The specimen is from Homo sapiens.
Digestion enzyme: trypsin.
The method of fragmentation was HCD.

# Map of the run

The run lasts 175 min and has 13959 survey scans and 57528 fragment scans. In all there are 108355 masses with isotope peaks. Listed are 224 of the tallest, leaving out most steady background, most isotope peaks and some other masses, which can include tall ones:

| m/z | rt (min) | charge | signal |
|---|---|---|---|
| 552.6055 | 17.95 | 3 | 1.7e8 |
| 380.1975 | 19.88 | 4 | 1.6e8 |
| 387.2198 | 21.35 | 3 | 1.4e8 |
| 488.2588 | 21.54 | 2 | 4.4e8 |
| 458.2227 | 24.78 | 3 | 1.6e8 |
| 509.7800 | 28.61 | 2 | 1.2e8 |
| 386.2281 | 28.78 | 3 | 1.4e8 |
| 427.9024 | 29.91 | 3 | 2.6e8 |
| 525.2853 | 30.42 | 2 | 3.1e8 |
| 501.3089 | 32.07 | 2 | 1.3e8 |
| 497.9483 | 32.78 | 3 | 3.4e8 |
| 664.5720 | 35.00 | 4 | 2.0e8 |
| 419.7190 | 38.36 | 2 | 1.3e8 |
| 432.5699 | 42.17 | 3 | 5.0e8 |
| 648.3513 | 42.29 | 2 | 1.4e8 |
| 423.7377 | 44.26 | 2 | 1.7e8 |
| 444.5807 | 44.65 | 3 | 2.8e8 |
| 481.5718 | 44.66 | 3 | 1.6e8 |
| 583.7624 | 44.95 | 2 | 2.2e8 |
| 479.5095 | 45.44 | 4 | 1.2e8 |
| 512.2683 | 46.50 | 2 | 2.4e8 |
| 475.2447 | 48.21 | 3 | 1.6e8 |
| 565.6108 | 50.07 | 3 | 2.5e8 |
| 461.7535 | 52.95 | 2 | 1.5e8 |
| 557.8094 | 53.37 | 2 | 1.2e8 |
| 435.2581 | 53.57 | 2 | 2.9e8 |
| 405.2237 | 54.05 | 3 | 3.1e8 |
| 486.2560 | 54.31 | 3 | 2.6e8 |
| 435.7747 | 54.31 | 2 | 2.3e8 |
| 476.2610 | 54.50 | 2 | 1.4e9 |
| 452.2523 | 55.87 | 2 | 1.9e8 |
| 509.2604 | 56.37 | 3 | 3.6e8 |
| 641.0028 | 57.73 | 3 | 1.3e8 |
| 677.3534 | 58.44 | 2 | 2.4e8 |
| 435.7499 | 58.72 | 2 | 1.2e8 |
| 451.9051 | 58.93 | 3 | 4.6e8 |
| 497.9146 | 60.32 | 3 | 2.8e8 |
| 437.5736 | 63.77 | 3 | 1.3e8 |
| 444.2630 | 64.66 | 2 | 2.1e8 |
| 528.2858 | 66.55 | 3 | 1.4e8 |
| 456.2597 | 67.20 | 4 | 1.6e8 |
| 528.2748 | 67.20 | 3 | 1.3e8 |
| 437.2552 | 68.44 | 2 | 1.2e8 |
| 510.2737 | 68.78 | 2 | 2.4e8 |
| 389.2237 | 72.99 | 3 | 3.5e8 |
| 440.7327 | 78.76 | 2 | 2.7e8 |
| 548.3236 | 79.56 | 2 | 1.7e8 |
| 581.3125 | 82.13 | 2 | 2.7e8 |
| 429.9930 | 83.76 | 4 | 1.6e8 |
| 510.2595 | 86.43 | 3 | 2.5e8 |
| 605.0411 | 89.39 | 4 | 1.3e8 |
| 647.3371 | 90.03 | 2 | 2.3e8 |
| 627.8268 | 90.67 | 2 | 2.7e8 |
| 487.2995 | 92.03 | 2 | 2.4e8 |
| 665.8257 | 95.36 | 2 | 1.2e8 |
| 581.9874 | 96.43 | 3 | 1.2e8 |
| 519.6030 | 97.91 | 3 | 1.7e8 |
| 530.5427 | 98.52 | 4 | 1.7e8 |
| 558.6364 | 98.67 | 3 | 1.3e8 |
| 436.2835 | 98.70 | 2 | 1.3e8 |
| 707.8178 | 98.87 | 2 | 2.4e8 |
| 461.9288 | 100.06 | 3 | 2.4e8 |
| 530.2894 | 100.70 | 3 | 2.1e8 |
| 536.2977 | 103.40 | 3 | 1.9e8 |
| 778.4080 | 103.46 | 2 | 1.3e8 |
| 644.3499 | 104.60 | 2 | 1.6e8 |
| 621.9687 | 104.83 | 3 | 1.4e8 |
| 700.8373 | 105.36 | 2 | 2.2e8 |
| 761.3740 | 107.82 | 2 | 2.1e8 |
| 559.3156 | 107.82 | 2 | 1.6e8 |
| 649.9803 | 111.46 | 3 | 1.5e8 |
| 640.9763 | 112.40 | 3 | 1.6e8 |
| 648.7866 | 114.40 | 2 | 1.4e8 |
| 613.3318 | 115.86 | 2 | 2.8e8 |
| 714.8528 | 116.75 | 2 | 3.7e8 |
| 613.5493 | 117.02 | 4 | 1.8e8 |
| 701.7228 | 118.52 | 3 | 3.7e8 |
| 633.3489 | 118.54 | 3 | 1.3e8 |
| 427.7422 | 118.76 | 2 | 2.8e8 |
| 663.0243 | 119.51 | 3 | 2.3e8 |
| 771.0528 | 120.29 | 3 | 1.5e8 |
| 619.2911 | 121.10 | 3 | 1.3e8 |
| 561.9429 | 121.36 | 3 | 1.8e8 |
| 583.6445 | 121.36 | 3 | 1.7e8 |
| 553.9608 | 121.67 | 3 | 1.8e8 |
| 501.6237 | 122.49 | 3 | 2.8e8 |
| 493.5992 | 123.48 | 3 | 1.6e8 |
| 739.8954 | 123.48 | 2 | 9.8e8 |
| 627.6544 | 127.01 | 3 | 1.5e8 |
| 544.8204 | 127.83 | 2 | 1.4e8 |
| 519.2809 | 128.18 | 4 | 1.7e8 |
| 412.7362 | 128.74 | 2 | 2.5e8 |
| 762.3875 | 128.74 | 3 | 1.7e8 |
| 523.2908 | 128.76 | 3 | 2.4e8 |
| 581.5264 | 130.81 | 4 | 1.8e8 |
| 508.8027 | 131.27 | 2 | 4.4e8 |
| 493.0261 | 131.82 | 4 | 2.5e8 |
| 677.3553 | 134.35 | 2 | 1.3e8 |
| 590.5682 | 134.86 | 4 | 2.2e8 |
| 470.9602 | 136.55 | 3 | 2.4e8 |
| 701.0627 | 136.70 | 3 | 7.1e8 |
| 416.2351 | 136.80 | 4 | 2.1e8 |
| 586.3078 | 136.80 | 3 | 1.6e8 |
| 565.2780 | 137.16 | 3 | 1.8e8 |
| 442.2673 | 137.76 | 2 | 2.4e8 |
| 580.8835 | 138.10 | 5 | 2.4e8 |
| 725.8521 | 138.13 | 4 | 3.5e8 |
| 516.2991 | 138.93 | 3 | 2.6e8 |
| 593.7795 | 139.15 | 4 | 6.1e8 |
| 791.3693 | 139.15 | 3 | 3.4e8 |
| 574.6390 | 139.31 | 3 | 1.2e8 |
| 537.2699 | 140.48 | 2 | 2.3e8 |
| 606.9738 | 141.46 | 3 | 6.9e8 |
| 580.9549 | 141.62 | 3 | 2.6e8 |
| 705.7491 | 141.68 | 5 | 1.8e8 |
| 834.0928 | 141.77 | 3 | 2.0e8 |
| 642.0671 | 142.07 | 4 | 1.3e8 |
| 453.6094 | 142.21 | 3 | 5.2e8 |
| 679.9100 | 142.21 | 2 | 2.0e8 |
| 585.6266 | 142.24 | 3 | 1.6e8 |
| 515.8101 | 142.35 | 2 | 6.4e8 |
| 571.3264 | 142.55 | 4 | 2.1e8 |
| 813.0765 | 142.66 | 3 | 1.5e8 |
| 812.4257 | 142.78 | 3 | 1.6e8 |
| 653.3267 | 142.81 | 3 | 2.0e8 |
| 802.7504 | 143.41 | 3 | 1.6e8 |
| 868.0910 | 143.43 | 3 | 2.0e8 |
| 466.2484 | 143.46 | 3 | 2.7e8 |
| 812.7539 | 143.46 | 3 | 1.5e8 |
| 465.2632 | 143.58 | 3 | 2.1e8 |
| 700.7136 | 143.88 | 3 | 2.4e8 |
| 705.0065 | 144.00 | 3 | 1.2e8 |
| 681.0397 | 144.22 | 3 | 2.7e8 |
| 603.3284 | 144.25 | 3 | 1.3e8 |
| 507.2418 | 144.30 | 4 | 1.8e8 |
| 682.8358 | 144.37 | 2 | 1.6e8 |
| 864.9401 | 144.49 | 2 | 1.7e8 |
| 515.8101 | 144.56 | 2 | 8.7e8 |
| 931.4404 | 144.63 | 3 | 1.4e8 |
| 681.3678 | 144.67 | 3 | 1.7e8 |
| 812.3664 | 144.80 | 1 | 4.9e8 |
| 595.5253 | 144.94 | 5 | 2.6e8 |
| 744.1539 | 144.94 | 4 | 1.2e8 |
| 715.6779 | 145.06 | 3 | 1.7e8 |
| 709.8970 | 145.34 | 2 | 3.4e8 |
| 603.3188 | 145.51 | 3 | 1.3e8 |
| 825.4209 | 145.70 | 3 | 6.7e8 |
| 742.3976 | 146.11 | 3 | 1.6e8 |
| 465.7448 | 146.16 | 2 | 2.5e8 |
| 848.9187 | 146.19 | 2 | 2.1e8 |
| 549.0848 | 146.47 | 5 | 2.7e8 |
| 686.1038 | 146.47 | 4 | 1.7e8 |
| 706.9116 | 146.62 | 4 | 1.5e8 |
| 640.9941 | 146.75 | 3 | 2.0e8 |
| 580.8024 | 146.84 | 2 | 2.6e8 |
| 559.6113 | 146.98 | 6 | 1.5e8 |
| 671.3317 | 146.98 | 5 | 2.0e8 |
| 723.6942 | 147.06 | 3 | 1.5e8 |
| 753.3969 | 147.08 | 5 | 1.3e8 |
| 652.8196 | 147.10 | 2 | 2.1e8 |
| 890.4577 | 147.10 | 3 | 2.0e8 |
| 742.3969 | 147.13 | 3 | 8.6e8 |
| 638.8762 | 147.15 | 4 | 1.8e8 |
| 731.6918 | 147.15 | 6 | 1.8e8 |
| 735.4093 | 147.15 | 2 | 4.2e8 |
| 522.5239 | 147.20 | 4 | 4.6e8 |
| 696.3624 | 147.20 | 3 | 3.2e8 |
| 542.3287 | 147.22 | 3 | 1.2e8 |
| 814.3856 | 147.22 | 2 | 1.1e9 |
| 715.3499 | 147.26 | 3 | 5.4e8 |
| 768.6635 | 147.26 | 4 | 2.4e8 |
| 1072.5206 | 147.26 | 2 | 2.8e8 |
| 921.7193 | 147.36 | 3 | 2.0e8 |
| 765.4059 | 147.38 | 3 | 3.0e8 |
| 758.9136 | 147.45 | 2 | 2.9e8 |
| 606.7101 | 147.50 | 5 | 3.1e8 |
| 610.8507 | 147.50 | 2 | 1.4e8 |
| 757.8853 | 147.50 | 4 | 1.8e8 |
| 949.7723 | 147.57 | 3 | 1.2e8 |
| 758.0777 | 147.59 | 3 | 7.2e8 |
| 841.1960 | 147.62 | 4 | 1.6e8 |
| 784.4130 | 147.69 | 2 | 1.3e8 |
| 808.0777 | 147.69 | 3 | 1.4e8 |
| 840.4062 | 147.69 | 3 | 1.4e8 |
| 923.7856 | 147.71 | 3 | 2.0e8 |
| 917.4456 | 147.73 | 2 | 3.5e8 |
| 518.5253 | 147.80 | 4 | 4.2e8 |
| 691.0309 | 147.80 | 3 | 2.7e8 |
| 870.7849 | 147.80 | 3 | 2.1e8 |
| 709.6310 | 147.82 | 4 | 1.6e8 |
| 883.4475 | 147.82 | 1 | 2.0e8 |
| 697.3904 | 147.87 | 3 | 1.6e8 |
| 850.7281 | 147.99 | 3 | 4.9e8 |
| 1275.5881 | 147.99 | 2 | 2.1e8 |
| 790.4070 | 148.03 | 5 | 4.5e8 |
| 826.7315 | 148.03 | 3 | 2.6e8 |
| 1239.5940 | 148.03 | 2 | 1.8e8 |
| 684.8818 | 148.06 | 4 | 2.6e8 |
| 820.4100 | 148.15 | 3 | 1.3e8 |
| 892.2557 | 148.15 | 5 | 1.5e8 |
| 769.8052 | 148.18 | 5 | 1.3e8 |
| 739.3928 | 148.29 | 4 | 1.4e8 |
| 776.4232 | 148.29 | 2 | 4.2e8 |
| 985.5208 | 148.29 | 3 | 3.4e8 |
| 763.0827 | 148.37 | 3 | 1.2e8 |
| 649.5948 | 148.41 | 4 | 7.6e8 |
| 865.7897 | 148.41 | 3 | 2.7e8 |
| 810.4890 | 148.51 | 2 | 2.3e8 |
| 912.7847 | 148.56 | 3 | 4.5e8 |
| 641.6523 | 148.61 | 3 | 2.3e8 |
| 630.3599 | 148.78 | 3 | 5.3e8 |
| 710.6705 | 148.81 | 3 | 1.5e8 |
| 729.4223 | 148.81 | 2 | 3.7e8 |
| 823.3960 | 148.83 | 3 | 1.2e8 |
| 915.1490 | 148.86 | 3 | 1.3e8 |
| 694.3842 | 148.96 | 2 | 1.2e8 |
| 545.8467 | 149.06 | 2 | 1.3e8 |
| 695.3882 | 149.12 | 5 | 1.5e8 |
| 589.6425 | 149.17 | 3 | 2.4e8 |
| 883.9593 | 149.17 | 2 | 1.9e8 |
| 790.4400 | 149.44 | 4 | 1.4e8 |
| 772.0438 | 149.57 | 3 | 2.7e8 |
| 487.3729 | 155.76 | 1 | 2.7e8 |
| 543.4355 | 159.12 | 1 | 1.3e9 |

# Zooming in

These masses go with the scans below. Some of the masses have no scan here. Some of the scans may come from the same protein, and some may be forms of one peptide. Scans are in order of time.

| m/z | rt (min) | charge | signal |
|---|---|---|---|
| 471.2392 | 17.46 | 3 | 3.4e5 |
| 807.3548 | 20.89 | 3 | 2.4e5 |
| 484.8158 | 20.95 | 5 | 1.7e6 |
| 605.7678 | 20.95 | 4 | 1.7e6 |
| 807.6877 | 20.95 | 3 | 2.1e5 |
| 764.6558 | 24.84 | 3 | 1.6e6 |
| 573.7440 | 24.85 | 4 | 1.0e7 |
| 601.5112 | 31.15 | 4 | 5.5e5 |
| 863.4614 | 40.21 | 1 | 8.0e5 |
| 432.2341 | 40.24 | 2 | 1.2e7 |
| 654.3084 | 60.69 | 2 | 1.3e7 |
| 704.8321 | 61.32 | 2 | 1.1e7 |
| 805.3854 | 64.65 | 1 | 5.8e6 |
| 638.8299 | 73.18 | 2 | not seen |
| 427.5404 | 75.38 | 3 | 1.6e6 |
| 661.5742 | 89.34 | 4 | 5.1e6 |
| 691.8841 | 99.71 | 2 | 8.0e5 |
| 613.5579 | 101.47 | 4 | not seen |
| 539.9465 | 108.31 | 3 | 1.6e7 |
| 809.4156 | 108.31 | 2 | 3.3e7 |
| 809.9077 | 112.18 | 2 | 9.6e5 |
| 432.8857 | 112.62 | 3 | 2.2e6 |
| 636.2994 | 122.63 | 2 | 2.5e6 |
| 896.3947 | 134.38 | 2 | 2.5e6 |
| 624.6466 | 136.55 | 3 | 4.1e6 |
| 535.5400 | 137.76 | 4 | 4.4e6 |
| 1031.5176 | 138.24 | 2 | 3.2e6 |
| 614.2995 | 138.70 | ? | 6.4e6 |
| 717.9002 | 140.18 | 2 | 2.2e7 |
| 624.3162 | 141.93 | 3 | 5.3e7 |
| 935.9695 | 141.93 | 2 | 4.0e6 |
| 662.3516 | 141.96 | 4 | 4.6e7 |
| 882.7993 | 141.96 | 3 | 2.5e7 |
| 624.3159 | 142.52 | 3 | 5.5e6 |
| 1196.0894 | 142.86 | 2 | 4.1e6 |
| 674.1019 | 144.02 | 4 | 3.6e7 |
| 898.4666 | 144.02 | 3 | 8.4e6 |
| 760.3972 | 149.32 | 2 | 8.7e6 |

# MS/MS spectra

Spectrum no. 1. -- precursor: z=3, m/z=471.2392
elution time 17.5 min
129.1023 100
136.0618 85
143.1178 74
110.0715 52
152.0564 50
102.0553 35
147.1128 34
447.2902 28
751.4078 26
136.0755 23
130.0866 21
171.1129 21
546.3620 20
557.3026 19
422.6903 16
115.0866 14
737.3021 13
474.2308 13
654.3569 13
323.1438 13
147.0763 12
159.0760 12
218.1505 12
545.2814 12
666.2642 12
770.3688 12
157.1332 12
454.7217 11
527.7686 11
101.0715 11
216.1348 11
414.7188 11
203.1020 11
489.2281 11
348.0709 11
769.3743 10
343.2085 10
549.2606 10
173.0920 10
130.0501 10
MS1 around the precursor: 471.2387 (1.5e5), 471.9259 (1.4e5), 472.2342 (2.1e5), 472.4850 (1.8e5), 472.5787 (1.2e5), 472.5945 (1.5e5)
Peak labels: 102.0553 = E immonium; 110.0715 = H immonium; 129.1023 = y1-H2O; 130.0866 = y1-NH3; 147.1128 = y1; 218.1505 = y2; 323.1438 = b3; 447.2902 = y4; 545.2814 = y10++; 546.3620 = y5; 666.2642 = b6; 737.3021 = b7
Match: ANHPMDAEVTKAK
P(correct): 0.99

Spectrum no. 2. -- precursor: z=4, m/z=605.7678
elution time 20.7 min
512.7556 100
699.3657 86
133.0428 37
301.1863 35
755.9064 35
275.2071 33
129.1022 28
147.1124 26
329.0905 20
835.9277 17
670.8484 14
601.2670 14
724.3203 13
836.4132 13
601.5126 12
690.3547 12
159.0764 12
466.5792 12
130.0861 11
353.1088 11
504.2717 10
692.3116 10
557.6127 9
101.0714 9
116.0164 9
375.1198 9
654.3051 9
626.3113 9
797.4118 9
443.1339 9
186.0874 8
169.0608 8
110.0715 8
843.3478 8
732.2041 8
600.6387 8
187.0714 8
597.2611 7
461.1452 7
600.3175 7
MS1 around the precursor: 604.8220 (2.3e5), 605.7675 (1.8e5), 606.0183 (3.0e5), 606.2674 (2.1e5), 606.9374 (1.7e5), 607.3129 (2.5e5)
Peak labels: 101.0714 = a1; 110.0715 = H immonium; 129.1022 = y1-H2O; 130.0861 = y1-NH3; 133.0428 = C(cam) immonium; 147.1124 = y1; 169.0608 = b2-NH3; 186.0874 = b2; 275.2071 = y2; 329.0905 = b3-NH3; 443.1339 = b4-H2O; 461.1452 = b4; 466.5792 = y13+++; 504.2717 = y14+++; 557.6127 = y15+++; 600.6387 = y16+++; 601.2670 = parent-H2O++++; 601.5126 = parent-NH3++++; 670.8484 = y12++; 690.3547 = y13-H2O++; 692.3116 = y18+++; 699.3657 = y13++; 732.2041 = b6-H2O; 755.9064 = y14++; 835.9277 = y15++
Match: QGC(cam)DC(cam)EC(cam)LGGGRISHQSQDKK
P(correct): 0.99

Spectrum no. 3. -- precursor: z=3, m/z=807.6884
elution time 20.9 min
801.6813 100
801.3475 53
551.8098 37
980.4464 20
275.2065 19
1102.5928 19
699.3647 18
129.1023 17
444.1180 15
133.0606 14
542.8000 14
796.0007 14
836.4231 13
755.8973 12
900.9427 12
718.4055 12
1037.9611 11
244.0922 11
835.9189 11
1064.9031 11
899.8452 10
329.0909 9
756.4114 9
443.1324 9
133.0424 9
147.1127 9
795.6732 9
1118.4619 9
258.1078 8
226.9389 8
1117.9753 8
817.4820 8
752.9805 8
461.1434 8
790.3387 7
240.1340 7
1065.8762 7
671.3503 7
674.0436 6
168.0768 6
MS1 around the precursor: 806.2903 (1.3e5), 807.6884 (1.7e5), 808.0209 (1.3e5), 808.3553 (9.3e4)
Peak labels: 129.1023 = y1-H2O; 133.0424 = C(cam) immonium; 147.1127 = y1; 168.0768 = b2-H2O; 244.0922 = internal-QD; 275.2065 = y2; 329.0909 = b3-NH3; 443.1324 = b4-H2O; 444.1180 = b4-NH3; 461.1434 = b4; 699.3647 = y13++; 755.8973 = y14++; 801.3475 = parent-H2O+++; 801.6813 = parent-NH3+++; 835.9189 = y15++; 836.4231 = y15++ isotope; 899.8452 = b16-NH3++; 980.4464 = y17++; 1037.9611 = y18++; 1064.9031 = b19-NH3++; 1117.9753 = y19++
Match: QGC(cam)DC(cam)EC(cam)LGGGRISHQSQDKK isolated at M+1
P(correct): 0.90

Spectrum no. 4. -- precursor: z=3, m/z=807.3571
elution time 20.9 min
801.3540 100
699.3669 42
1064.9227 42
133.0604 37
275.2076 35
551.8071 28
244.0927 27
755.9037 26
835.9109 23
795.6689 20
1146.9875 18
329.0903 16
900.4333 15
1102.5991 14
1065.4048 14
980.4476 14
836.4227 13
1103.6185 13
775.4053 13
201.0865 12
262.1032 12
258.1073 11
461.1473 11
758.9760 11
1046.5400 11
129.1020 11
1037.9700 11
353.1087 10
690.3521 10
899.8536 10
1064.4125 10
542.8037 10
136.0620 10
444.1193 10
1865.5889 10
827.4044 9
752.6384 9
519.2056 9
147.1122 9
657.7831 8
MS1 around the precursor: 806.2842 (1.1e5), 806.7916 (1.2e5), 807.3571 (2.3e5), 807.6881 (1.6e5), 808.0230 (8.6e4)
The same neutral mass as scan 2, in a different charge state and at about the same time. Recurring here: scan 2's b4, y1, y2, y13++, y14++ and y15++.
Peak labels: 129.1020 = y1-H2O; 147.1122 = y1; 244.0927 = internal-QD; 275.2076 = y2; 329.0903 = b3-NH3; 444.1193 = b4-NH3; 461.1473 = b4; 690.3521 = y13-H2O++; 699.3669 = y13++; 755.9037 = y14++; 801.3540 = parent-H2O+++; 827.4044 = y15-NH3++; 835.9109 = y15++; 899.8536 = b16-NH3++; 900.4333 = y16++; 980.4476 = y17++; 1037.9700 = y18++; 1064.4125 = b19-H2O++; 1064.9227 = b19-NH3++
Match: QGC(cam)DC(cam)EC(cam)LGGGRISHQSQDKK
P(correct): 0.90

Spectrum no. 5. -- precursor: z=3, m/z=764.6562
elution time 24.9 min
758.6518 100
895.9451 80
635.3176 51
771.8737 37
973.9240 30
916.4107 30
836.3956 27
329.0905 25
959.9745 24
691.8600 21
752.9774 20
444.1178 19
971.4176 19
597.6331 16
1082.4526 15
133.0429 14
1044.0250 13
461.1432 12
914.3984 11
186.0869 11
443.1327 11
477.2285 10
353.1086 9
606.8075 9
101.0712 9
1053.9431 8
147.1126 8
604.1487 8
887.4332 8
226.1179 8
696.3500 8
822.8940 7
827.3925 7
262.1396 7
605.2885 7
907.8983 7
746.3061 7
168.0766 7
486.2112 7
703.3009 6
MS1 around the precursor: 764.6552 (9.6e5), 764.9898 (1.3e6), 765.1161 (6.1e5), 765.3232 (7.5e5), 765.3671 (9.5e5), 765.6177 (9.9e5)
Relative to scan 2, this peptide measures about 128.10 Da lighter. Recurring here: scan 2's b2, b4 and y1. Moved by the same mass, divided by the ion's charge: that scan's y12++ to 606.8075 (y11++ here), y13++ to 635.3176 (y12++ here), y14++ to 691.8600 (y13++ here), y15++ to 771.8737 (y14++ here).
Peak labels: 101.0712 = a1; 133.0429 = C(cam) immonium; 147.1126 = y1; 168.0766 = b2-H2O; 186.0869 = b2; 262.1396 = y2; 329.0905 = b3-NH3; 443.1327 = b4-H2O; 444.1178 = b4-NH3; 461.1432 = b4; 477.2285 = y4; 604.1487 = b5-NH3; 605.2885 = y5; 606.8075 = y11++; 635.3176 = y12++; 691.8600 = y13++; 758.6518 = parent-H2O+++; 771.8737 = y14++; 827.3925 = y15-H2O++; 836.3956 = y15++; 907.8983 = y16-NH3++; 916.4107 = y16++; 973.9240 = y17++; 1053.9431 = y18++; 1082.4526 = y19++
Match: QGC(cam)DC(cam)EC(cam)LGGGRISHQSQDK
P(correct): 0.99

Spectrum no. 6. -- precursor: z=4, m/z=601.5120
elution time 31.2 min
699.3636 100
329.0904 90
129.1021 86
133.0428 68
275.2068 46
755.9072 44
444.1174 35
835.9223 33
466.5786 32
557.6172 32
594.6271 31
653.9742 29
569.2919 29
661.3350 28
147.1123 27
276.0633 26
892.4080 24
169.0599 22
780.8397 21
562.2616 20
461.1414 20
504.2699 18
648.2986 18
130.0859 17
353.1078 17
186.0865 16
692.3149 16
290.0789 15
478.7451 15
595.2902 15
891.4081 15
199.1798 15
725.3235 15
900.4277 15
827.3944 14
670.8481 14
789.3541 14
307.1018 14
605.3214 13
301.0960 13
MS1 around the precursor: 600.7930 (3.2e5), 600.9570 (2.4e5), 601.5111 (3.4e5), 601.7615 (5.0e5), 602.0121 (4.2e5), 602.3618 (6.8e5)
Against scan 2, this peptide measures about 17.02 Da lighter. Recurring here: scan 2's y12++, y13++, y13+++, y14++, y14+++, y15++, y15+++ and y18+++. Moved by the same mass: scan 2's b2 to 169.0599, b4 to 444.1174.
Peak labels: 129.1021 = y1-H2O; 130.0859 = y1-NH3; 133.0428 = C(cam) immonium; 147.1123 = y1; 169.0599 = b2; 275.2068 = y2; 276.0633 = internal-C(cam)D; 290.0789 = internal-C(cam)E; 301.0960 = a3; 329.0904 = b3; 444.1174 = b4; 466.5786 = y13+++; 504.2699 = y14+++; 557.6172 = y15+++; 605.3214 = y5; 653.9742 = y17+++; 670.8481 = y12++; 692.3149 = y18+++; 699.3636 = y13++; 755.9072 = y14++; 835.9223 = y15++
Match: (pyro)-QGC(cam)DC(cam)EC(cam)LGGGRISHQSQDKK
P(correct): 0.99

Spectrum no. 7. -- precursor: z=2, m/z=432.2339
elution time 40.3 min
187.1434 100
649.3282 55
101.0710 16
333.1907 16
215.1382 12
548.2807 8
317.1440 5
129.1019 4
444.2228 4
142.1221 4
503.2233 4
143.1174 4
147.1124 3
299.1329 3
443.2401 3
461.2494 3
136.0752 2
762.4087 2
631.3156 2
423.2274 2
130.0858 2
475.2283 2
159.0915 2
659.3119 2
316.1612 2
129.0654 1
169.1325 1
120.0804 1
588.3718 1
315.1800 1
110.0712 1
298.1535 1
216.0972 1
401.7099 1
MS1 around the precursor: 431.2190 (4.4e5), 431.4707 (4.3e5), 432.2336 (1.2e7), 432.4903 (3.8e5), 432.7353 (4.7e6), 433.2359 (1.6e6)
Peak labels: 101.0710 = Q immonium; 129.1019 = y1-H2O; 130.0858 = y1-NH3; 147.1124 = y1; 159.0915 = W immonium; 187.1434 = a2; 215.1382 = b2; 216.0972 = internal-SQ; 299.1329 = internal-TSQ-H2O; 315.1800 = y2-H2O; 316.1612 = y2-NH3; 317.1440 = internal-TSQ; 333.1907 = y2; 423.2274 = parent-H2O++; 443.2401 = y3-H2O; 444.2228 = y3-NH3; 461.2494 = y3; 503.2233 = internal-TSQW; 548.2807 = y4; 631.3156 = y5-H2O; 649.3282 = y5; 762.4087 = y6
Match: TITSQWK
P(correct): 0.98

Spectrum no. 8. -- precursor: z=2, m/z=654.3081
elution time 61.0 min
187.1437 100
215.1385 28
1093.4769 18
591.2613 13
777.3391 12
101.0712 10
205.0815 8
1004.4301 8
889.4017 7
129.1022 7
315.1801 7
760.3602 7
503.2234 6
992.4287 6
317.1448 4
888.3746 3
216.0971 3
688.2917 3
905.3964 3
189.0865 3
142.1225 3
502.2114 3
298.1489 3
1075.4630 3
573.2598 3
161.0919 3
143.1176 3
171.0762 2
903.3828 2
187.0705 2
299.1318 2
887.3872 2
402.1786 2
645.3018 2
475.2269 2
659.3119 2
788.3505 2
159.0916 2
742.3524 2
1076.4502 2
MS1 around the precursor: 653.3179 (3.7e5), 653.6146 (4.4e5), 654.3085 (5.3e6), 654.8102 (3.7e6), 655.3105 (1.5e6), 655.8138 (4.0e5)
Against scan 7, this peptide measures about 444.15 Da heavier. Shared peaks include scan 7's b2. Moved by the same mass: that scan's y1 to 591.2613 (y5 here), y2 to 777.3391 (y6 here), y3 to 905.3964 (y7 here), y4 to 992.4287 (y8 here), y5 to 1093.4769 (y9 here).
Peak labels: 101.0712 = Q immonium; 159.0916 = W immonium; 161.0919 = internal-TS-CO; 171.0762 = internal-TS-H2O; 187.0705 = y2-H2O; 187.1437 = a2; 189.0865 = internal-TS; 205.0815 = y2; 215.1385 = b2; 216.0971 = internal-SQ; 299.1318 = internal-TSQ-H2O; 315.1801 = internal-WK; 317.1448 = internal-TSQ; 402.1786 = internal-SQW; 502.2114 = internal-KEED; 503.2234 = internal-TSQW; 591.2613 = y5; 645.3018 = parent-H2O++; 777.3391 = y6; 887.3872 = y7-H2O; 888.3746 = y7-NH3; 905.3964 = y7; 992.4287 = y8; 1075.4630 = y9-H2O; 1076.4502 = y9-NH3; 1093.4769 = y9
Match: TITSQWKEEDA
P(correct): 0.99

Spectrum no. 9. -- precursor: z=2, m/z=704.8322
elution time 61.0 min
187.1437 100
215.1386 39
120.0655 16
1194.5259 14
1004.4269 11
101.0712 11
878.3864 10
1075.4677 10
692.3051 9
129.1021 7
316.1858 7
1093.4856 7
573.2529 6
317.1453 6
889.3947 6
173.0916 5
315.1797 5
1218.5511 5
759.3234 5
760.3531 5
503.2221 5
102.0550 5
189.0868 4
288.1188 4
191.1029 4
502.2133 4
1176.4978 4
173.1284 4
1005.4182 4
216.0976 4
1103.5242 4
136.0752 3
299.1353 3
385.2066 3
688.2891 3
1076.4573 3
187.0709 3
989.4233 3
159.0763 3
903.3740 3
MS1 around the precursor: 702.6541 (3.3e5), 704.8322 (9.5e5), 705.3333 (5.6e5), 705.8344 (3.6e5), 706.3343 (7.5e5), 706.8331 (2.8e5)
Relative to scan 8, the neutral mass is about 101.05 Da heavier. Shared peaks include scan 8's b2. Moved by the same mass: scan 8's y5 to 692.3051 (y6 here), y6 to 878.3864 (y7 here), y8 to 1093.4856 (y9 here), y9 to 1194.5259 (y10 here).
Peak labels: 101.0712 = Q immonium; 102.0550 = y1-H2O; 120.0655 = y1; 159.0763 = internal-DA-CO; 173.0916 = y2-H2O; 187.0709 = internal-DA; 187.1437 = a2; 189.0868 = internal-TS; 191.1029 = y2; 215.1386 = b2; 216.0976 = internal-SQ; 288.1188 = y3-H2O; 299.1353 = internal-TSQ-H2O; 315.1797 = internal-WK; 316.1858 = b3; 317.1453 = internal-TSQ; 385.2066 = b4-H2O; 502.2133 = internal-KEED; 503.2221 = internal-TSQW; 692.3051 = y6; 878.3864 = y7; 989.4233 = y8-NH3; 1075.4677 = y9-H2O; 1076.4573 = y9-NH3; 1093.4856 = y9; 1103.5242 = b9; 1176.4978 = y10-H2O; 1194.5259 = y10; 1218.5511 = b10
Match: TITSQWKEEDAT
P(correct): 0.99

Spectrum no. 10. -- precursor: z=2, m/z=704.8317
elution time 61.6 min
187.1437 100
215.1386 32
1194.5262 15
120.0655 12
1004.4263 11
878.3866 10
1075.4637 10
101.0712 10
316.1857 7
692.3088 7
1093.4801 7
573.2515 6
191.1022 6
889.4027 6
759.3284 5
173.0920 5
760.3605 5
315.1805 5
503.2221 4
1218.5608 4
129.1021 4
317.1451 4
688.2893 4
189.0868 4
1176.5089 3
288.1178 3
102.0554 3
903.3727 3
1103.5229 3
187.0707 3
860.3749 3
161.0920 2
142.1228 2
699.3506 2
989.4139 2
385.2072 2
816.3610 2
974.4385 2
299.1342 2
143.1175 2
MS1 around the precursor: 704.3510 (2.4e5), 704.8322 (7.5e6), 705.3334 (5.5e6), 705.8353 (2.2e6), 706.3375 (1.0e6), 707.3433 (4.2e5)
The same precursor as scan 9. Recurring here: that scan's b3, b10, y1, y2, y6, y7, y9 and y10.
Peak labels: 101.0712 = Q immonium; 102.0554 = y1-H2O; 120.0655 = y1; 161.0920 = internal-TS-CO; 173.0920 = y2-H2O; 187.0707 = internal-DA; 187.1437 = a2; 189.0868 = internal-TS; 191.1022 = y2; 215.1386 = b2; 288.1178 = y3-H2O; 299.1342 = internal-TSQ-H2O; 315.1805 = internal-WK; 316.1857 = b3; 317.1451 = internal-TSQ; 385.2072 = b4-H2O; 503.2221 = internal-TSQW; 692.3088 = y6; 699.3506 = b6-H2O; 860.3749 = y7-H2O; 878.3866 = y7; 989.4139 = y8-NH3; 1075.4637 = y9-H2O; 1093.4801 = y9; 1176.5089 = y10-H2O; 1194.5262 = y10; 1218.5608 = b10
Match: TITSQWKEEDAT
P(correct): 0.99

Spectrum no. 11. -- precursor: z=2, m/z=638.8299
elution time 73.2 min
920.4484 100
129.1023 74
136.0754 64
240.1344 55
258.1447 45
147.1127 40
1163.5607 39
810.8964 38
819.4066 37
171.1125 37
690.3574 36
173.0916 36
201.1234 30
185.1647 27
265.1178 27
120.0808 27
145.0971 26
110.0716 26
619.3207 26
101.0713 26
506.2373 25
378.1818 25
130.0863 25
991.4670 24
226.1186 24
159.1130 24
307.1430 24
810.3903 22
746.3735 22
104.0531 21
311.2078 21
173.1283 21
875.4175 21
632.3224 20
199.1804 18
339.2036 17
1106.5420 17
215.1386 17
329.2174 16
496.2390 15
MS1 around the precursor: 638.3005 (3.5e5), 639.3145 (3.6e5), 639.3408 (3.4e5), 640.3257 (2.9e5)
Peak labels: 101.0713 = Q immonium; 129.1023 = y1-H2O; 130.0863 = y1-NH3; 147.1127 = y1; 171.1125 = b2; 173.1283 = internal-VT-CO; 201.1234 = internal-VT; 240.1344 = b3-H2O; 258.1447 = b3; 307.1430 = y2; 339.2036 = b4-H2O; 378.1818 = y3; 506.2373 = y4; 619.3207 = y5; 690.3574 = y6; 819.4066 = y7; 920.4484 = y8; 1106.5420 = y10; 1163.5607 = y11
Match: IGSVTEAIQAC(cam)K
P(correct): 0.99

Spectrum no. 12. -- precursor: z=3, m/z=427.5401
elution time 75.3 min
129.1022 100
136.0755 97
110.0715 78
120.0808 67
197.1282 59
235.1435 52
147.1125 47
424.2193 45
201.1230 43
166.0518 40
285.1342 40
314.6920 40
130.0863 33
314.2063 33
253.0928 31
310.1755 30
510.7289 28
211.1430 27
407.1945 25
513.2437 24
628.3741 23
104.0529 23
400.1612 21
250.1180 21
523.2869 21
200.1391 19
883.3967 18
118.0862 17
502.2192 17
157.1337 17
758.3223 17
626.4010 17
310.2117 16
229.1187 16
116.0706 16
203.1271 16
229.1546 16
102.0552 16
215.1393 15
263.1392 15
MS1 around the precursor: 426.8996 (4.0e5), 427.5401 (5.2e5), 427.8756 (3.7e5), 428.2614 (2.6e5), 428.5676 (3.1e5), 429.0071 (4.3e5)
Peak labels: 104.0529 = M immonium; 110.0715 = H immonium; 120.0808 = F immonium; 129.1022 = y1-H2O; 130.0863 = y1-NH3; 136.0755 = Y immonium; 147.1125 = y1; 253.0928 = internal-HD; 285.1342 = internal-FH; 310.1755 = y2; 400.1612 = internal-FHD; 407.1945 = y3-NH3; 424.2193 = y3; 502.2192 = y8-NH3++; 510.7289 = y8++; 513.2437 = b4; 523.2869 = y4; 758.3223 = b6; 883.3967 = y7
Match: LFHDMNVNYK
P(correct): 0.99

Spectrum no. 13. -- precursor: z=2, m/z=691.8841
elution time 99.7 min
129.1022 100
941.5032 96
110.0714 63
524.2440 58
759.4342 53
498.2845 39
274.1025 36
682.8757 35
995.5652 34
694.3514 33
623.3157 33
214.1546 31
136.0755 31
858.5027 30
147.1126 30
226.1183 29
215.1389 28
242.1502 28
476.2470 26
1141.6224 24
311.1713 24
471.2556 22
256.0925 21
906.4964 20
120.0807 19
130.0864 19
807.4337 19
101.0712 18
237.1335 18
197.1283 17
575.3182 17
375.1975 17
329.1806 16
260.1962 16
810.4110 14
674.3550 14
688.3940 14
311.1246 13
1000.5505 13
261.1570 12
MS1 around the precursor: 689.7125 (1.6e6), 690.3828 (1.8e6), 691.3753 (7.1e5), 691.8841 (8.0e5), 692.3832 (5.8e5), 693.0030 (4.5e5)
Peak labels: 101.0712 = a1; 214.1546 = a2; 242.1502 = b2; 260.1962 = y2; 311.1713 = b3-H2O; 329.1806 = b3; 471.2556 = y8++; 682.8757 = parent-H2O++; 941.5032 = y8; 1141.6224 = y10
Match: QLSLPQQEAQKI
P(correct): 0.65

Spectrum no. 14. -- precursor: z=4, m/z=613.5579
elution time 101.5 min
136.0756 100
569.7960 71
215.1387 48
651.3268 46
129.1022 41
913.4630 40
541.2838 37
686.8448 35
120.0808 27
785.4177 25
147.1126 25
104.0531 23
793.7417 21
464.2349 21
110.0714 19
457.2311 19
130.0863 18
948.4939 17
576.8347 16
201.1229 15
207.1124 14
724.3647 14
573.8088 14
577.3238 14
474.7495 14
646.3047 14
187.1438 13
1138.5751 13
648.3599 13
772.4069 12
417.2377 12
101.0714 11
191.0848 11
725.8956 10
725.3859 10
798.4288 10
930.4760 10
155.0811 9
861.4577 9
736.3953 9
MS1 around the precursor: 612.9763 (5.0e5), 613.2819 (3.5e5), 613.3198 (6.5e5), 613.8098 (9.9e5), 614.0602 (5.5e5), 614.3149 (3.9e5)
Peak labels: 101.0714 = Q immonium; 104.0531 = M immonium; 110.0714 = H immonium; 129.1022 = y1-H2O; 130.0863 = y1-NH3; 136.0756 = Y immonium; 147.1126 = y1; 155.0811 = internal-GP; 201.1229 = internal-IS; 464.2349 = y4; 474.7495 = b8++; 541.2838 = y10++; 569.7960 = y11++; 577.3238 = y5; 648.3599 = y6; 651.3268 = y12++; 686.8448 = y13++; 785.4177 = y7; 861.4577 = b7; 913.4630 = y8; 930.4760 = b8-H2O; 948.4939 = b8; 1138.5751 = y11
Match: KIHVYGYSMAYGPAQHAISTEK
P(correct): 0.99

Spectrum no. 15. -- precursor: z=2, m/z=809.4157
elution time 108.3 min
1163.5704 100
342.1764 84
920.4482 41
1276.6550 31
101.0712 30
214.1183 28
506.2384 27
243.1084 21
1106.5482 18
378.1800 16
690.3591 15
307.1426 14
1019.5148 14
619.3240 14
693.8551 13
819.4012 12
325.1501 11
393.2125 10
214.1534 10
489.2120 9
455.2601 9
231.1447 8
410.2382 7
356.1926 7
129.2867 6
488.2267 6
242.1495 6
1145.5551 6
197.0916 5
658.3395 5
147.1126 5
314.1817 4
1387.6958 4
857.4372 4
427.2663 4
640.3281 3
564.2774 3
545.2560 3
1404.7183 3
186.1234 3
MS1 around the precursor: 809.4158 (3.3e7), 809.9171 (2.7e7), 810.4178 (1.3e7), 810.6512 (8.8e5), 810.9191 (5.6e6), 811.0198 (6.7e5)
Relative to scan 11, the neutral mass is about 341.17 Da heavier. Recurring here: that scan's y3, y4, y5, y6, y7, y8, y10 and y11.
Peak labels: 101.0712 = Q immonium; 147.1126 = y1; 186.1234 = a2; 197.0916 = b2-NH3; 214.1183 = b2; 214.1534 = internal-QI-CO; 242.1495 = internal-QI; 243.1084 = internal-NQ; 307.1426 = y2; 314.1817 = a3; 325.1501 = b3-NH3; 342.1764 = b3; 356.1926 = internal-NQI; 378.1800 = y3; 427.2663 = a4; 455.2601 = b4; 488.2267 = y4-H2O; 489.2120 = y4-NH3; 506.2384 = y4; 619.3240 = y5; 690.3591 = y6; 693.8551 = y13-H2O++; 819.4012 = y7; 920.4482 = y8; 1019.5148 = y9; 1106.5482 = y10; 1145.5551 = y11-H2O; 1163.5704 = y11; 1276.6550 = y12; 1387.6958 = y13-NH3; 1404.7183 = y13
Match: VNQIGSVTEAIQAC(cam)K
P(correct): 0.99

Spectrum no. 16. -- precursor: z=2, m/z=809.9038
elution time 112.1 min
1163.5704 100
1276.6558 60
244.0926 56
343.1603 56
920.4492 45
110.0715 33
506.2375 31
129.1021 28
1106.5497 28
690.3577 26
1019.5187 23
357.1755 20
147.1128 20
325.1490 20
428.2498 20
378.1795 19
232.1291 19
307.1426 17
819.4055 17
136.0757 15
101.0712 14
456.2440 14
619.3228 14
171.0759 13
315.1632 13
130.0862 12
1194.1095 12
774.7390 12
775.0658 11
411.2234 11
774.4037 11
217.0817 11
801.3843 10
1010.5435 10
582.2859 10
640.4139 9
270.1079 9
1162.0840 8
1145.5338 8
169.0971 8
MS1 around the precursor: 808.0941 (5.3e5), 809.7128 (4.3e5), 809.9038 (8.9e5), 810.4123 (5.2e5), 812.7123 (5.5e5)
Against scan 15, this peptide measures about 0.98 Da heavier. Recurring here: that scan's y5, y6, y7, y8, y9, y10, y11 and y12. Shifted by that mass: that scan's b3 to 343.1603, b4 to 456.2440.
Peak labels: 101.0712 = Q immonium; 129.1021 = y1-H2O; 130.0862 = y1-NH3; 147.1128 = y1; 244.0926 = internal-N(deam)Q; 307.1426 = y2; 315.1632 = a3; 325.1490 = b3-H2O; 343.1603 = b3; 357.1755 = internal-N(deam)QI; 378.1795 = y3; 428.2498 = a4; 456.2440 = b4; 506.2375 = y4; 582.2859 = y11++; 619.3228 = y5; 690.3577 = y6; 819.4055 = y7; 920.4492 = y8; 1019.5187 = y9; 1106.5497 = y10; 1163.5704 = y11; 1276.6558 = y12
Match: VN(deam)QIGSVTEAIQAC(cam)K
P(correct): 0.98

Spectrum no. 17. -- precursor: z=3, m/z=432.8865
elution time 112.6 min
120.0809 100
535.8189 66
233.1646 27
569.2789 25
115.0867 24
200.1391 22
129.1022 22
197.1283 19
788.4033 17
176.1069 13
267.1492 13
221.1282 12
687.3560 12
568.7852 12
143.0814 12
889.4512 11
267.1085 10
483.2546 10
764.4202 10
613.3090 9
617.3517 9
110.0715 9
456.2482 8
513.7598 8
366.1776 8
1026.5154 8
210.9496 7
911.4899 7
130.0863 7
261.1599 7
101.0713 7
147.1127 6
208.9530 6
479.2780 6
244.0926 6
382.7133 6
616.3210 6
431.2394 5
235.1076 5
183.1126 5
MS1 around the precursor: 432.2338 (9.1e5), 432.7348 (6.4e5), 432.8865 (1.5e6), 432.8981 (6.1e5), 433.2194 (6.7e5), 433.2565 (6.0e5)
Peak labels: 101.0713 = Q immonium; 115.0867 = a2; 120.0809 = F immonium; 129.1022 = y1-H2O; 130.0863 = y1-NH3; 143.0814 = b2; 147.1127 = y1; 244.0926 = internal-QD; 382.7133 = y5++; 456.2482 = y6++; 513.7598 = y7++; 568.7852 = y8-H2O++; 569.2789 = y8-NH3++; 613.3090 = y9++; 617.3517 = y4; 764.4202 = y5; 911.4899 = y6; 1026.5154 = y7
Match: AAQDFFQRWK
P(correct): 0.99

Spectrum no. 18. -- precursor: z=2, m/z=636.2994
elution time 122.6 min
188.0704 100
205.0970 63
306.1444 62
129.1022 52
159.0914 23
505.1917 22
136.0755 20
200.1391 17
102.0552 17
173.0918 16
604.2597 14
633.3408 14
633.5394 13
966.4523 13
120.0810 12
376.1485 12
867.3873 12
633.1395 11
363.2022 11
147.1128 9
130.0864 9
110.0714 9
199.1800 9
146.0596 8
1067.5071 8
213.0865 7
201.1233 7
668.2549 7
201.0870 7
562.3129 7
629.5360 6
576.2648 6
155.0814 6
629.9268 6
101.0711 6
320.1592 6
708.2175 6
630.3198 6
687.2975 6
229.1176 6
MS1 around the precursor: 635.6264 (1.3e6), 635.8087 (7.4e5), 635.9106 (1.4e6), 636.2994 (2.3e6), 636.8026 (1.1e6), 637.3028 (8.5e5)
Peak labels: 102.0552 = E immonium; 136.0755 = Y immonium; 159.0914 = W immonium; 200.1391 = b2; 205.0970 = y1; 306.1444 = y2; 363.2022 = b3; 376.1485 = internal-YPD; 505.1917 = internal-PDYE; 604.2597 = internal-PDYEV; 867.3873 = b7; 966.4523 = b8; 1067.5071 = b9
Match: AKYPDYEVTW
P(correct): 0.99

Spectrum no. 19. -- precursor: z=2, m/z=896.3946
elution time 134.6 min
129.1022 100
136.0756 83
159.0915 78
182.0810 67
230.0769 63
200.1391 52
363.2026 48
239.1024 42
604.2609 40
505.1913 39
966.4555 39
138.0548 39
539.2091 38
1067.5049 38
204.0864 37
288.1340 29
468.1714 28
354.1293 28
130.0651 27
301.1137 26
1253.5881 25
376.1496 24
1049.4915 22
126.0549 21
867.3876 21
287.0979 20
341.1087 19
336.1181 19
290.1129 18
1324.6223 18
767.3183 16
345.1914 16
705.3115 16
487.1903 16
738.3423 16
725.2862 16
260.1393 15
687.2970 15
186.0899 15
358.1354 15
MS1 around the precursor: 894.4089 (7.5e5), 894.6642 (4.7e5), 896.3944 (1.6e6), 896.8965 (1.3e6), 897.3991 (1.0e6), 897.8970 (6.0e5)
Against scan 18, the neutral mass is about 520.19 Da heavier. The peaks in common include scan 18's b2, b3, b7, b8 and b9. Shifted by that mass: scan 18's y1 to 725.2862 (y6 here).
Peak labels: 136.0756 = Y immonium; 159.0915 = W immonium; 182.0810 = y1; 200.1391 = b2; 230.0769 = internal-ND; 239.1024 = y2; 260.1393 = internal-TW-CO; 287.0979 = internal-NDG; 288.1340 = internal-TW; 301.1137 = internal-AND; 336.1181 = y3-H2O; 345.1914 = b3-H2O; 354.1293 = y3; 358.1354 = internal-ANDG; 363.2026 = b3; 376.1496 = internal-YPD; 468.1714 = y4; 487.1903 = internal-WAND; 505.1913 = internal-PDYE; 539.2091 = y5; 604.2609 = internal-PDYEV; 705.3115 = internal-PDYEVT; 725.2862 = y6; 738.3423 = b6; 867.3876 = b7; 966.4555 = b8; 1049.4915 = b9-H2O; 1067.5049 = b9; 1253.5881 = b10; 1324.6223 = b11
Match: AKYPDYEVTWANDGY
P(correct): 0.99

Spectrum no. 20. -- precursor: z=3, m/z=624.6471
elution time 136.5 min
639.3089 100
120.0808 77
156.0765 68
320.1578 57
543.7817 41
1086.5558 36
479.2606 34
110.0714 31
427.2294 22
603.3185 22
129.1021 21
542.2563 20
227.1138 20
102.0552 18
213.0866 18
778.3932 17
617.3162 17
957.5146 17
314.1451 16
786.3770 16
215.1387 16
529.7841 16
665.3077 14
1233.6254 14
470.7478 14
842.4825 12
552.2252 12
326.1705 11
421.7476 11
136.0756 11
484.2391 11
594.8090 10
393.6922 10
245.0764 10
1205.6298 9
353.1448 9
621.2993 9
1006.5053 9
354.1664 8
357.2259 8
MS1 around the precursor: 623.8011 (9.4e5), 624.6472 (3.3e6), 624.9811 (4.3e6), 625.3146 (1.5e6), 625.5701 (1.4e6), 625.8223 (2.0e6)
Peak labels: nothing assigned
Match: no confident match

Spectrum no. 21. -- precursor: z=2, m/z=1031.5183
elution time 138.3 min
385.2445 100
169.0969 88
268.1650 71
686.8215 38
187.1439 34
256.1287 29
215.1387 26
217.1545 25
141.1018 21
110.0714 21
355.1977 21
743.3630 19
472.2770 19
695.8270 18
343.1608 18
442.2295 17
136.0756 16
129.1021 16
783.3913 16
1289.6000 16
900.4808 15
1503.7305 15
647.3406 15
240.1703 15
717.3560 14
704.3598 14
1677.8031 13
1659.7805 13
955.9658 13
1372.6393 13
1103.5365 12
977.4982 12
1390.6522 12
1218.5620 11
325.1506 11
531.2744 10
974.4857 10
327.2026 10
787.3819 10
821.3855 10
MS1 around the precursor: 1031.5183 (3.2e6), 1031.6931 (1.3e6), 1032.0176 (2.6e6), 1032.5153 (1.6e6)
Against scan 9, the neutral mass is about 653.37 Da heavier. Recurring here: that scan's b2, b9 and b10.
Peak labels: 141.1018 = internal-PA-CO; 169.0969 = internal-PA; 187.1439 = a2; 215.1387 = b2; 217.1545 = y2; 256.1287 = internal-SPA; 268.1650 = internal-PAV; 343.1608 = internal-SSPA; 355.1977 = internal-SPAV; 385.2445 = y4; 472.2770 = y5; 531.2744 = b5; 686.8215 = b12-H2O++; 695.8270 = b12++; 717.3560 = b6; 743.3630 = b13-H2O++; 974.4857 = b8; 1103.5365 = b9; 1218.5620 = b10; 1289.6000 = b11; 1372.6393 = b12-H2O; 1390.6522 = b12; 1503.7305 = b13; 1659.7805 = b15-H2O; 1677.8031 = b15
Match: TITSQWKEEDATLSSPAVV
P(correct): 0.99

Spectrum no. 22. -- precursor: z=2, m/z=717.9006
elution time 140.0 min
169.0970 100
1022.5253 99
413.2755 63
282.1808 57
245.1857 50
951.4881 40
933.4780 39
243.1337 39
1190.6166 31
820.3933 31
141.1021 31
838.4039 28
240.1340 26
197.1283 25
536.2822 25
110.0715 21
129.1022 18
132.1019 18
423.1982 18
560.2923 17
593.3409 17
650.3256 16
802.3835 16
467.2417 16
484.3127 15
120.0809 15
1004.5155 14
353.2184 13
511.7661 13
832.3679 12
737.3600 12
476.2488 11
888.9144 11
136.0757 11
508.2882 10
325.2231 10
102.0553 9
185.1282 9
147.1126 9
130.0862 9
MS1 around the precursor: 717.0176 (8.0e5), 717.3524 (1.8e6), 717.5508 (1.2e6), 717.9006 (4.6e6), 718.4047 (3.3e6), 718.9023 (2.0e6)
Peak labels: 110.0715 = H immonium; 132.1019 = y1; 141.1021 = internal-AP-CO; 169.0970 = internal-AP; 185.1282 = internal-IA; 240.1340 = internal-APA; 245.1857 = y2; 282.1808 = internal-IAP; 353.2184 = internal-IAPA; 413.2755 = y4; 423.1982 = b4; 467.2417 = b9-H2O++; 476.2488 = b9++; 484.3127 = y5; 508.2882 = a5; 511.7661 = b10++; 536.2822 = b5; 560.2923 = b11++; 650.3256 = b6; 737.3600 = b7; 820.3933 = b8-H2O; 838.4039 = b8; 933.4780 = b9-H2O; 951.4881 = b9; 1004.5155 = b10-H2O; 1022.5253 = b10; 1190.6166 = b12
Match: AVDHINSTIAPALI
P(correct): 0.99

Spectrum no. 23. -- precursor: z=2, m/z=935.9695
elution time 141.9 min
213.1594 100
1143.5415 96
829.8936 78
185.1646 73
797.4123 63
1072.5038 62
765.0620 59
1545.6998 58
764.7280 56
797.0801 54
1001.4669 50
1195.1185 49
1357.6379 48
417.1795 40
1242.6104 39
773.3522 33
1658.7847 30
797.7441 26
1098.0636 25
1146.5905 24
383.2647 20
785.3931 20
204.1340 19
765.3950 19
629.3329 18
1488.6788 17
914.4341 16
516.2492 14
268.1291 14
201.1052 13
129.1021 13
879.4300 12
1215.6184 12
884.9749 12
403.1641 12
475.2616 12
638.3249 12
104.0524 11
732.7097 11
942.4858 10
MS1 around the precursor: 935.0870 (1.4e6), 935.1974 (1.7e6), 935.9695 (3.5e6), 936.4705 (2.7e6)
Peak labels: 104.0524 = M immonium; 129.1021 = y1-H2O; 185.1646 = a2; 204.1340 = y2; 213.1594 = b2; 383.2647 = b4; 403.1641 = internal-GMDV; 417.1795 = internal-IGMD; 475.2616 = y4; 629.3329 = b6; 638.3249 = y5; 773.3522 = y14++; 785.3931 = y6; 829.8936 = y15++; 879.4300 = y16++; 914.4341 = y7; 1001.4669 = y8; 1072.5038 = y9; 1143.5415 = y10; 1242.6104 = y11; 1357.6379 = y12; 1488.6788 = y13; 1545.6998 = y14; 1658.7847 = y15
Match: IVIGMDVAASEFYRDGK
P(correct): 0.99

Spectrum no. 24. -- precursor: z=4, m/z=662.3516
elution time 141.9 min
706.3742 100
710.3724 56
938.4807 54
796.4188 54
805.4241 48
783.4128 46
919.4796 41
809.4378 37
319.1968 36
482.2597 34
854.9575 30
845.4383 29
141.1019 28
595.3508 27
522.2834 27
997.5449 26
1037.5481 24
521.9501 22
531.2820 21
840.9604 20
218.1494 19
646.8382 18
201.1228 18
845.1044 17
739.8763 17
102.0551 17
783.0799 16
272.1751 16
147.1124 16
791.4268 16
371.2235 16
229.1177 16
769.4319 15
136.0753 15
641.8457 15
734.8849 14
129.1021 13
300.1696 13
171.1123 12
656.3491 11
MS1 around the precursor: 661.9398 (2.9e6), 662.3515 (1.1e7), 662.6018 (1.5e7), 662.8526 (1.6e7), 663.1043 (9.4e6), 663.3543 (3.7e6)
Peak labels: 102.0551 = E immonium; 129.1021 = y1-H2O; 136.0753 = Y immonium; 147.1124 = y1; 201.1228 = y2-NH3; 218.1494 = y2; 229.1177 = internal-LD; 272.1751 = a2; 300.1696 = b2; 319.1968 = y3; 482.2597 = y4; 656.3491 = b5; 706.3742 = b12++; 710.3724 = y6; 769.4319 = b6; 783.0799 = y21+++; 791.4268 = y7-H2O; 796.4188 = b14-H2O++; 805.4241 = b14++; 809.4378 = y7; 845.1044 = y22+++; 845.4383 = y22+++ isotope; 854.9575 = b15++; 919.4796 = b16++; 938.4807 = y8; 997.5449 = b8; 1037.5481 = y9
Match: IWAREILDSRGNPTVEVDLYTAK
P(correct): 0.99

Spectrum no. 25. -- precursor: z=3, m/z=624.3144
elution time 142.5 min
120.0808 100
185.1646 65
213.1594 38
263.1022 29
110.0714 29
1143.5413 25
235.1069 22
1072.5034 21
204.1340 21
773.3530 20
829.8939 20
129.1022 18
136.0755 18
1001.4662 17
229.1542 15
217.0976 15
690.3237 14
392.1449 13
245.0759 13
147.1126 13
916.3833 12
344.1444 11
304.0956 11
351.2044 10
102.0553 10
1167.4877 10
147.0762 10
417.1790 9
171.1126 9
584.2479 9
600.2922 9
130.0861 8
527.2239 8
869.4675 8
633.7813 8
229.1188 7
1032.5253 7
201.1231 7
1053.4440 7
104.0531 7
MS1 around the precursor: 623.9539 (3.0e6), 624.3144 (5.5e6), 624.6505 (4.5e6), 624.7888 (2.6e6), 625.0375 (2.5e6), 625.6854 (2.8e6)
Same neutral mass as scan 23, at another charge. The peaks in common include that scan's b2, y2, y8, y9, y10, y14++ and y15++.
Peak labels: 102.0553 = E immonium; 104.0531 = M immonium; 120.0808 = F immonium; 129.1022 = y1-H2O; 130.0861 = y1-NH3; 136.0755 = Y immonium; 147.1126 = y1; 171.1126 = internal-IG; 185.1646 = a2; 204.1340 = y2; 213.1594 = b2; 304.0956 = internal-GMD; 417.1790 = internal-IGMD; 773.3530 = y14++; 829.8939 = y15++; 1001.4662 = y8; 1072.5034 = y9; 1143.5413 = y10
Match: IVIGMDVAASEFYRDGK
P(correct): 0.90

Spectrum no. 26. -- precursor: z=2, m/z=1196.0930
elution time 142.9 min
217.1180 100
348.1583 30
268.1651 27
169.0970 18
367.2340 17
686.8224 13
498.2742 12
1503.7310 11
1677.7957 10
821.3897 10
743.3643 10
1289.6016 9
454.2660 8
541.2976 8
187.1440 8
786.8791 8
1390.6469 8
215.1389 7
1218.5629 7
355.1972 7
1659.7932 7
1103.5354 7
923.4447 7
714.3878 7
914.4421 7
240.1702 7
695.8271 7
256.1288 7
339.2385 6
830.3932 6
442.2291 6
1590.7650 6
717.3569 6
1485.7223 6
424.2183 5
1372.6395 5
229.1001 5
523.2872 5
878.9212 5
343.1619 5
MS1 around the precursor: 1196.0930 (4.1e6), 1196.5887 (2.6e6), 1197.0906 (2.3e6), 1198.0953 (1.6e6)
Against scan 21, the neutral mass is about 329.15 Da heavier. Recurring here: that scan's b6, b9, b10, b11, b12, b12++, b13 and b15. Shifted by that mass: scan 21's y4 to 714.3878 (y7 here).
Peak labels: 169.0970 = internal-PA; 187.1440 = a2; 215.1389 = b2; 217.1180 = y2; 229.1001 = internal-MP; 256.1288 = internal-SPA; 268.1651 = internal-PAV; 343.1619 = internal-SSPA; 348.1583 = y3; 355.1972 = internal-SPAV; 367.2340 = internal-PAVV; 498.2742 = internal-PAVVM; 686.8224 = b12-H2O++; 695.8271 = b12++; 714.3878 = y7; 717.3569 = b6; 743.3643 = b13-H2O++; 786.8791 = b14-H2O++; 830.3932 = b15-H2O++; 878.9212 = b16-H2O++; 914.4421 = b17-H2O++; 923.4447 = b17++; 1103.5354 = b9; 1218.5629 = b10; 1289.6016 = b11; 1372.6395 = b12-H2O; 1390.6469 = b12; 1485.7223 = b13-H2O; 1503.7310 = b13; 1590.7650 = b14; 1659.7932 = b15-H2O; 1677.7957 = b15
Match: TITSQWKEEDATLSSPAVVMPT
P(correct): 0.99

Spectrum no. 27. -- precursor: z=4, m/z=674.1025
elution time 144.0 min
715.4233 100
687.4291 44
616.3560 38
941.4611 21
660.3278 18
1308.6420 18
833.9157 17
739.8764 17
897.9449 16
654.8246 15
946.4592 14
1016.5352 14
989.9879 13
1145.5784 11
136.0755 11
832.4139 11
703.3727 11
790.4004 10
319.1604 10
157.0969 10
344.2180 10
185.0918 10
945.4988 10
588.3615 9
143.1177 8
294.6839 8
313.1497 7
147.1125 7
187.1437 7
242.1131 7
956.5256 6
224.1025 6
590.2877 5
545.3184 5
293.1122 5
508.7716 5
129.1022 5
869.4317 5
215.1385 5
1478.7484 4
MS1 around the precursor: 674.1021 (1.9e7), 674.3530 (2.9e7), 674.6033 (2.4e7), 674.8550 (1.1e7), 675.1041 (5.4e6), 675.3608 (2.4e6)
Peak labels: 129.1022 = y1-H2O; 136.0755 = Y immonium; 143.1177 = a2; 147.1125 = y1; 157.0969 = internal-PS-CO; 185.0918 = internal-PS; 224.1025 = internal-PSG-H2O; 242.1131 = internal-PSG; 293.1122 = internal-YE; 313.1497 = internal-PSGA; 319.1604 = y3; 508.7716 = y9++; 545.3184 = b5; 588.3615 = a6; 590.2877 = y5; 616.3560 = b6; 654.8246 = y11++; 660.3278 = y19+++; 687.4291 = a7; 703.3727 = y6; 715.4233 = b7; 739.8764 = y13++; 790.4004 = y14++; 832.4139 = y7; 833.9157 = y15++; 869.4317 = y16++; 897.9449 = y17++; 941.4611 = y18++; 945.4988 = y8; 956.5256 = b10; 989.9879 = y19++; 1016.5352 = y9; 1145.5784 = y10; 1308.6420 = y11; 1478.7484 = y13
Match: GLFRAAVPSGASTGIYEALELRDGDK
P(correct): 0.99

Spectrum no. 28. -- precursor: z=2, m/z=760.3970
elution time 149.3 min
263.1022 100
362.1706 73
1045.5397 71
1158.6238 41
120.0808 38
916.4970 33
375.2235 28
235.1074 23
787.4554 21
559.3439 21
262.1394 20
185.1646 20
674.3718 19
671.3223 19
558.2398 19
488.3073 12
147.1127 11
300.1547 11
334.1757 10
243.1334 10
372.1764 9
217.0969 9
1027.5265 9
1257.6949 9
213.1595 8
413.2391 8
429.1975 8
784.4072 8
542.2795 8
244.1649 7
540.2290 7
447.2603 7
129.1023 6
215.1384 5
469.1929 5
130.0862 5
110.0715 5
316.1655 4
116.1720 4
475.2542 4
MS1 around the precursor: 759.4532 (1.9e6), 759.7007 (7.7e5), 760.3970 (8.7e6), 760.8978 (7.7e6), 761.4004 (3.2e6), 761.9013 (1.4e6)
Peak labels: 120.0808 = F immonium; 129.1023 = y1-H2O; 130.0862 = y1-NH3; 147.1127 = y1; 185.1646 = internal-VI-CO; 213.1595 = internal-VI; 215.1384 = internal-IE-CO; 235.1074 = a2; 243.1334 = internal-IE; 262.1394 = y2; 263.1022 = b2; 300.1547 = internal-IDA; 334.1757 = a3; 362.1706 = b3; 372.1764 = internal-IEE; 375.2235 = y3; 413.2391 = internal-IDAI; 429.1975 = internal-EIDA; 447.2603 = a4; 475.2542 = b4; 488.3073 = y4; 559.3439 = y5; 674.3718 = y6; 787.4554 = y7; 916.4970 = y8; 1027.5265 = y9-H2O; 1045.5397 = y9; 1158.6238 = y10; 1257.6949 = y11
Match: FDVIEEIDAIIDK
P(correct): 0.99

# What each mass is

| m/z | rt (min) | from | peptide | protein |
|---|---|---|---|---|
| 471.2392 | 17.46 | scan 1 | ANHPMDAEVTKAK | AP2A1 |
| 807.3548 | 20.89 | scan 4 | QGC(cam)DC(cam)EC(cam)LGGGRISHQSQDKK | PHPT1 |
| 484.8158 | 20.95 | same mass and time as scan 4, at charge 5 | QGC(cam)DC(cam)EC(cam)LGGGRISHQSQDKK | PHPT1 |
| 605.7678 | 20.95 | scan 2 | QGC(cam)DC(cam)EC(cam)LGGGRISHQSQDKK | PHPT1 |
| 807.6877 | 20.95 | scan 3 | QGC(cam)DC(cam)EC(cam)LGGGRISHQSQDKK isolated at M+1 | PHPT1 |
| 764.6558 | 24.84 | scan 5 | QGC(cam)DC(cam)EC(cam)LGGGRISHQSQDK | PHPT1 |
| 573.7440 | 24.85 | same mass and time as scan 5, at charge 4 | QGC(cam)DC(cam)EC(cam)LGGGRISHQSQDK | PHPT1 |
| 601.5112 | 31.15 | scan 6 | (pyro)-QGC(cam)DC(cam)EC(cam)LGGGRISHQSQDKK | PHPT1 |
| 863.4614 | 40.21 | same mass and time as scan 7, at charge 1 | TITSQWK | ALDH6A1 (or a close relative) |
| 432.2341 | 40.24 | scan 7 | TITSQWK | ALDH6A1 (or a close relative) |
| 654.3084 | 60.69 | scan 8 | TITSQWKEEDA | ALDH6A1 |
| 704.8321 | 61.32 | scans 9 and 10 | TITSQWKEEDAT | ALDH6A1 |
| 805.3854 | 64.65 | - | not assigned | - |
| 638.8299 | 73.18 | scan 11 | IGSVTEAIQAC(cam)K | ENO2 |
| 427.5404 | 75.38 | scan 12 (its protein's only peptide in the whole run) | LFHDMNVNYK | GLRX2 (rests on one peptide) |
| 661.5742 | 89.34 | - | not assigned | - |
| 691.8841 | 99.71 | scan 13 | QLSLPQQEAQKI (uncertain) | AP2A1, if the peptide is right |
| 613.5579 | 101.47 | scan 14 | KIHVYGYSMAYGPAQHAISTEK | PHPT1 |
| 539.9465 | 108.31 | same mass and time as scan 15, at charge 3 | VNQIGSVTEAIQAC(cam)K | ENO2 |
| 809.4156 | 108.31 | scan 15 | VNQIGSVTEAIQAC(cam)K | ENO2 |
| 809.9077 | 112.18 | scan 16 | VN(deam)QIGSVTEAIQAC(cam)K | ENO2 |
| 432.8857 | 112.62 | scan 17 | AAQDFFQRWK | AP2A1 |
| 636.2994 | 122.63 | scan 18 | AKYPDYEVTW | PHPT1 |
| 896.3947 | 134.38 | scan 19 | AKYPDYEVTWANDGY | PHPT1 |
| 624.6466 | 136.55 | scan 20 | not assigned | - |
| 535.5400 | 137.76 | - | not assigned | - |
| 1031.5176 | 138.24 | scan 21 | TITSQWKEEDATLSSPAVV | ALDH6A1 |
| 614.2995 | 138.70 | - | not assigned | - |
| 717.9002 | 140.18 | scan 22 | AVDHINSTIAPALI | ENO2 |
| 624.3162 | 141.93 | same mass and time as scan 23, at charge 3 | IVIGMDVAASEFYRDGK | ENO2 |
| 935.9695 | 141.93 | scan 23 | IVIGMDVAASEFYRDGK | ENO2 |
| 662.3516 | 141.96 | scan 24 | IWAREILDSRGNPTVEVDLYTAK | ENO2 |
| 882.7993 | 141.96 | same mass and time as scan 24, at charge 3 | IWAREILDSRGNPTVEVDLYTAK | ENO2 |
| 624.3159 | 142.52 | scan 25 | IVIGMDVAASEFYRDGK | ENO2 |
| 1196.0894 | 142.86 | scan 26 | TITSQWKEEDATLSSPAVVMPT | ALDH6A1 |
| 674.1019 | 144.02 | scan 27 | GLFRAAVPSGASTGIYEALELRDGDK | ENO2 |
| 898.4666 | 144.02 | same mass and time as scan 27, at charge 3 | GLFRAAVPSGASTGIYEALELRDGDK | ENO2 |
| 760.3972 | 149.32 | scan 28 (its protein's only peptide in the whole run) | FDVIEEIDAIIDK | AP3M2 (rests on one peptide) |

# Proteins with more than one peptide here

- Scans 1 and 17: 2 peptides of AP-2 complex subunit alpha-1 (AP2A1, O95782). These scans cover residues 871-880 and 895-907 of its 977 residues. Scan 13 may belong here too.
- Scans 2, 3, 4, 5, 6, 14, 18 and 19: 5 peptides of 14 kDa phosphohistidine phosphatase (PHPT1, Q9NRX4). These scans cover residues 67-108 and 111-125 of its 125 residues.
- Scans 7, 8, 9, 10, 21 and 26: 5 peptides of Methylmalonate-semialdehyde/malonate-semialdehyde dehydrogenase [acylating], mitochondrial (ALDH6A1, Q02252). These scans cover residues 511-532 of its 535 residues. 1 of the peptides could also come from a close relative.
- Scans 11, 15, 16, 22, 23, 24, 25 and 27: 6 peptides of Gamma-enolase (ENO2, P09104). These scans cover residues 6-54, 65-78, 240-256 and 344-358 of its 434 residues.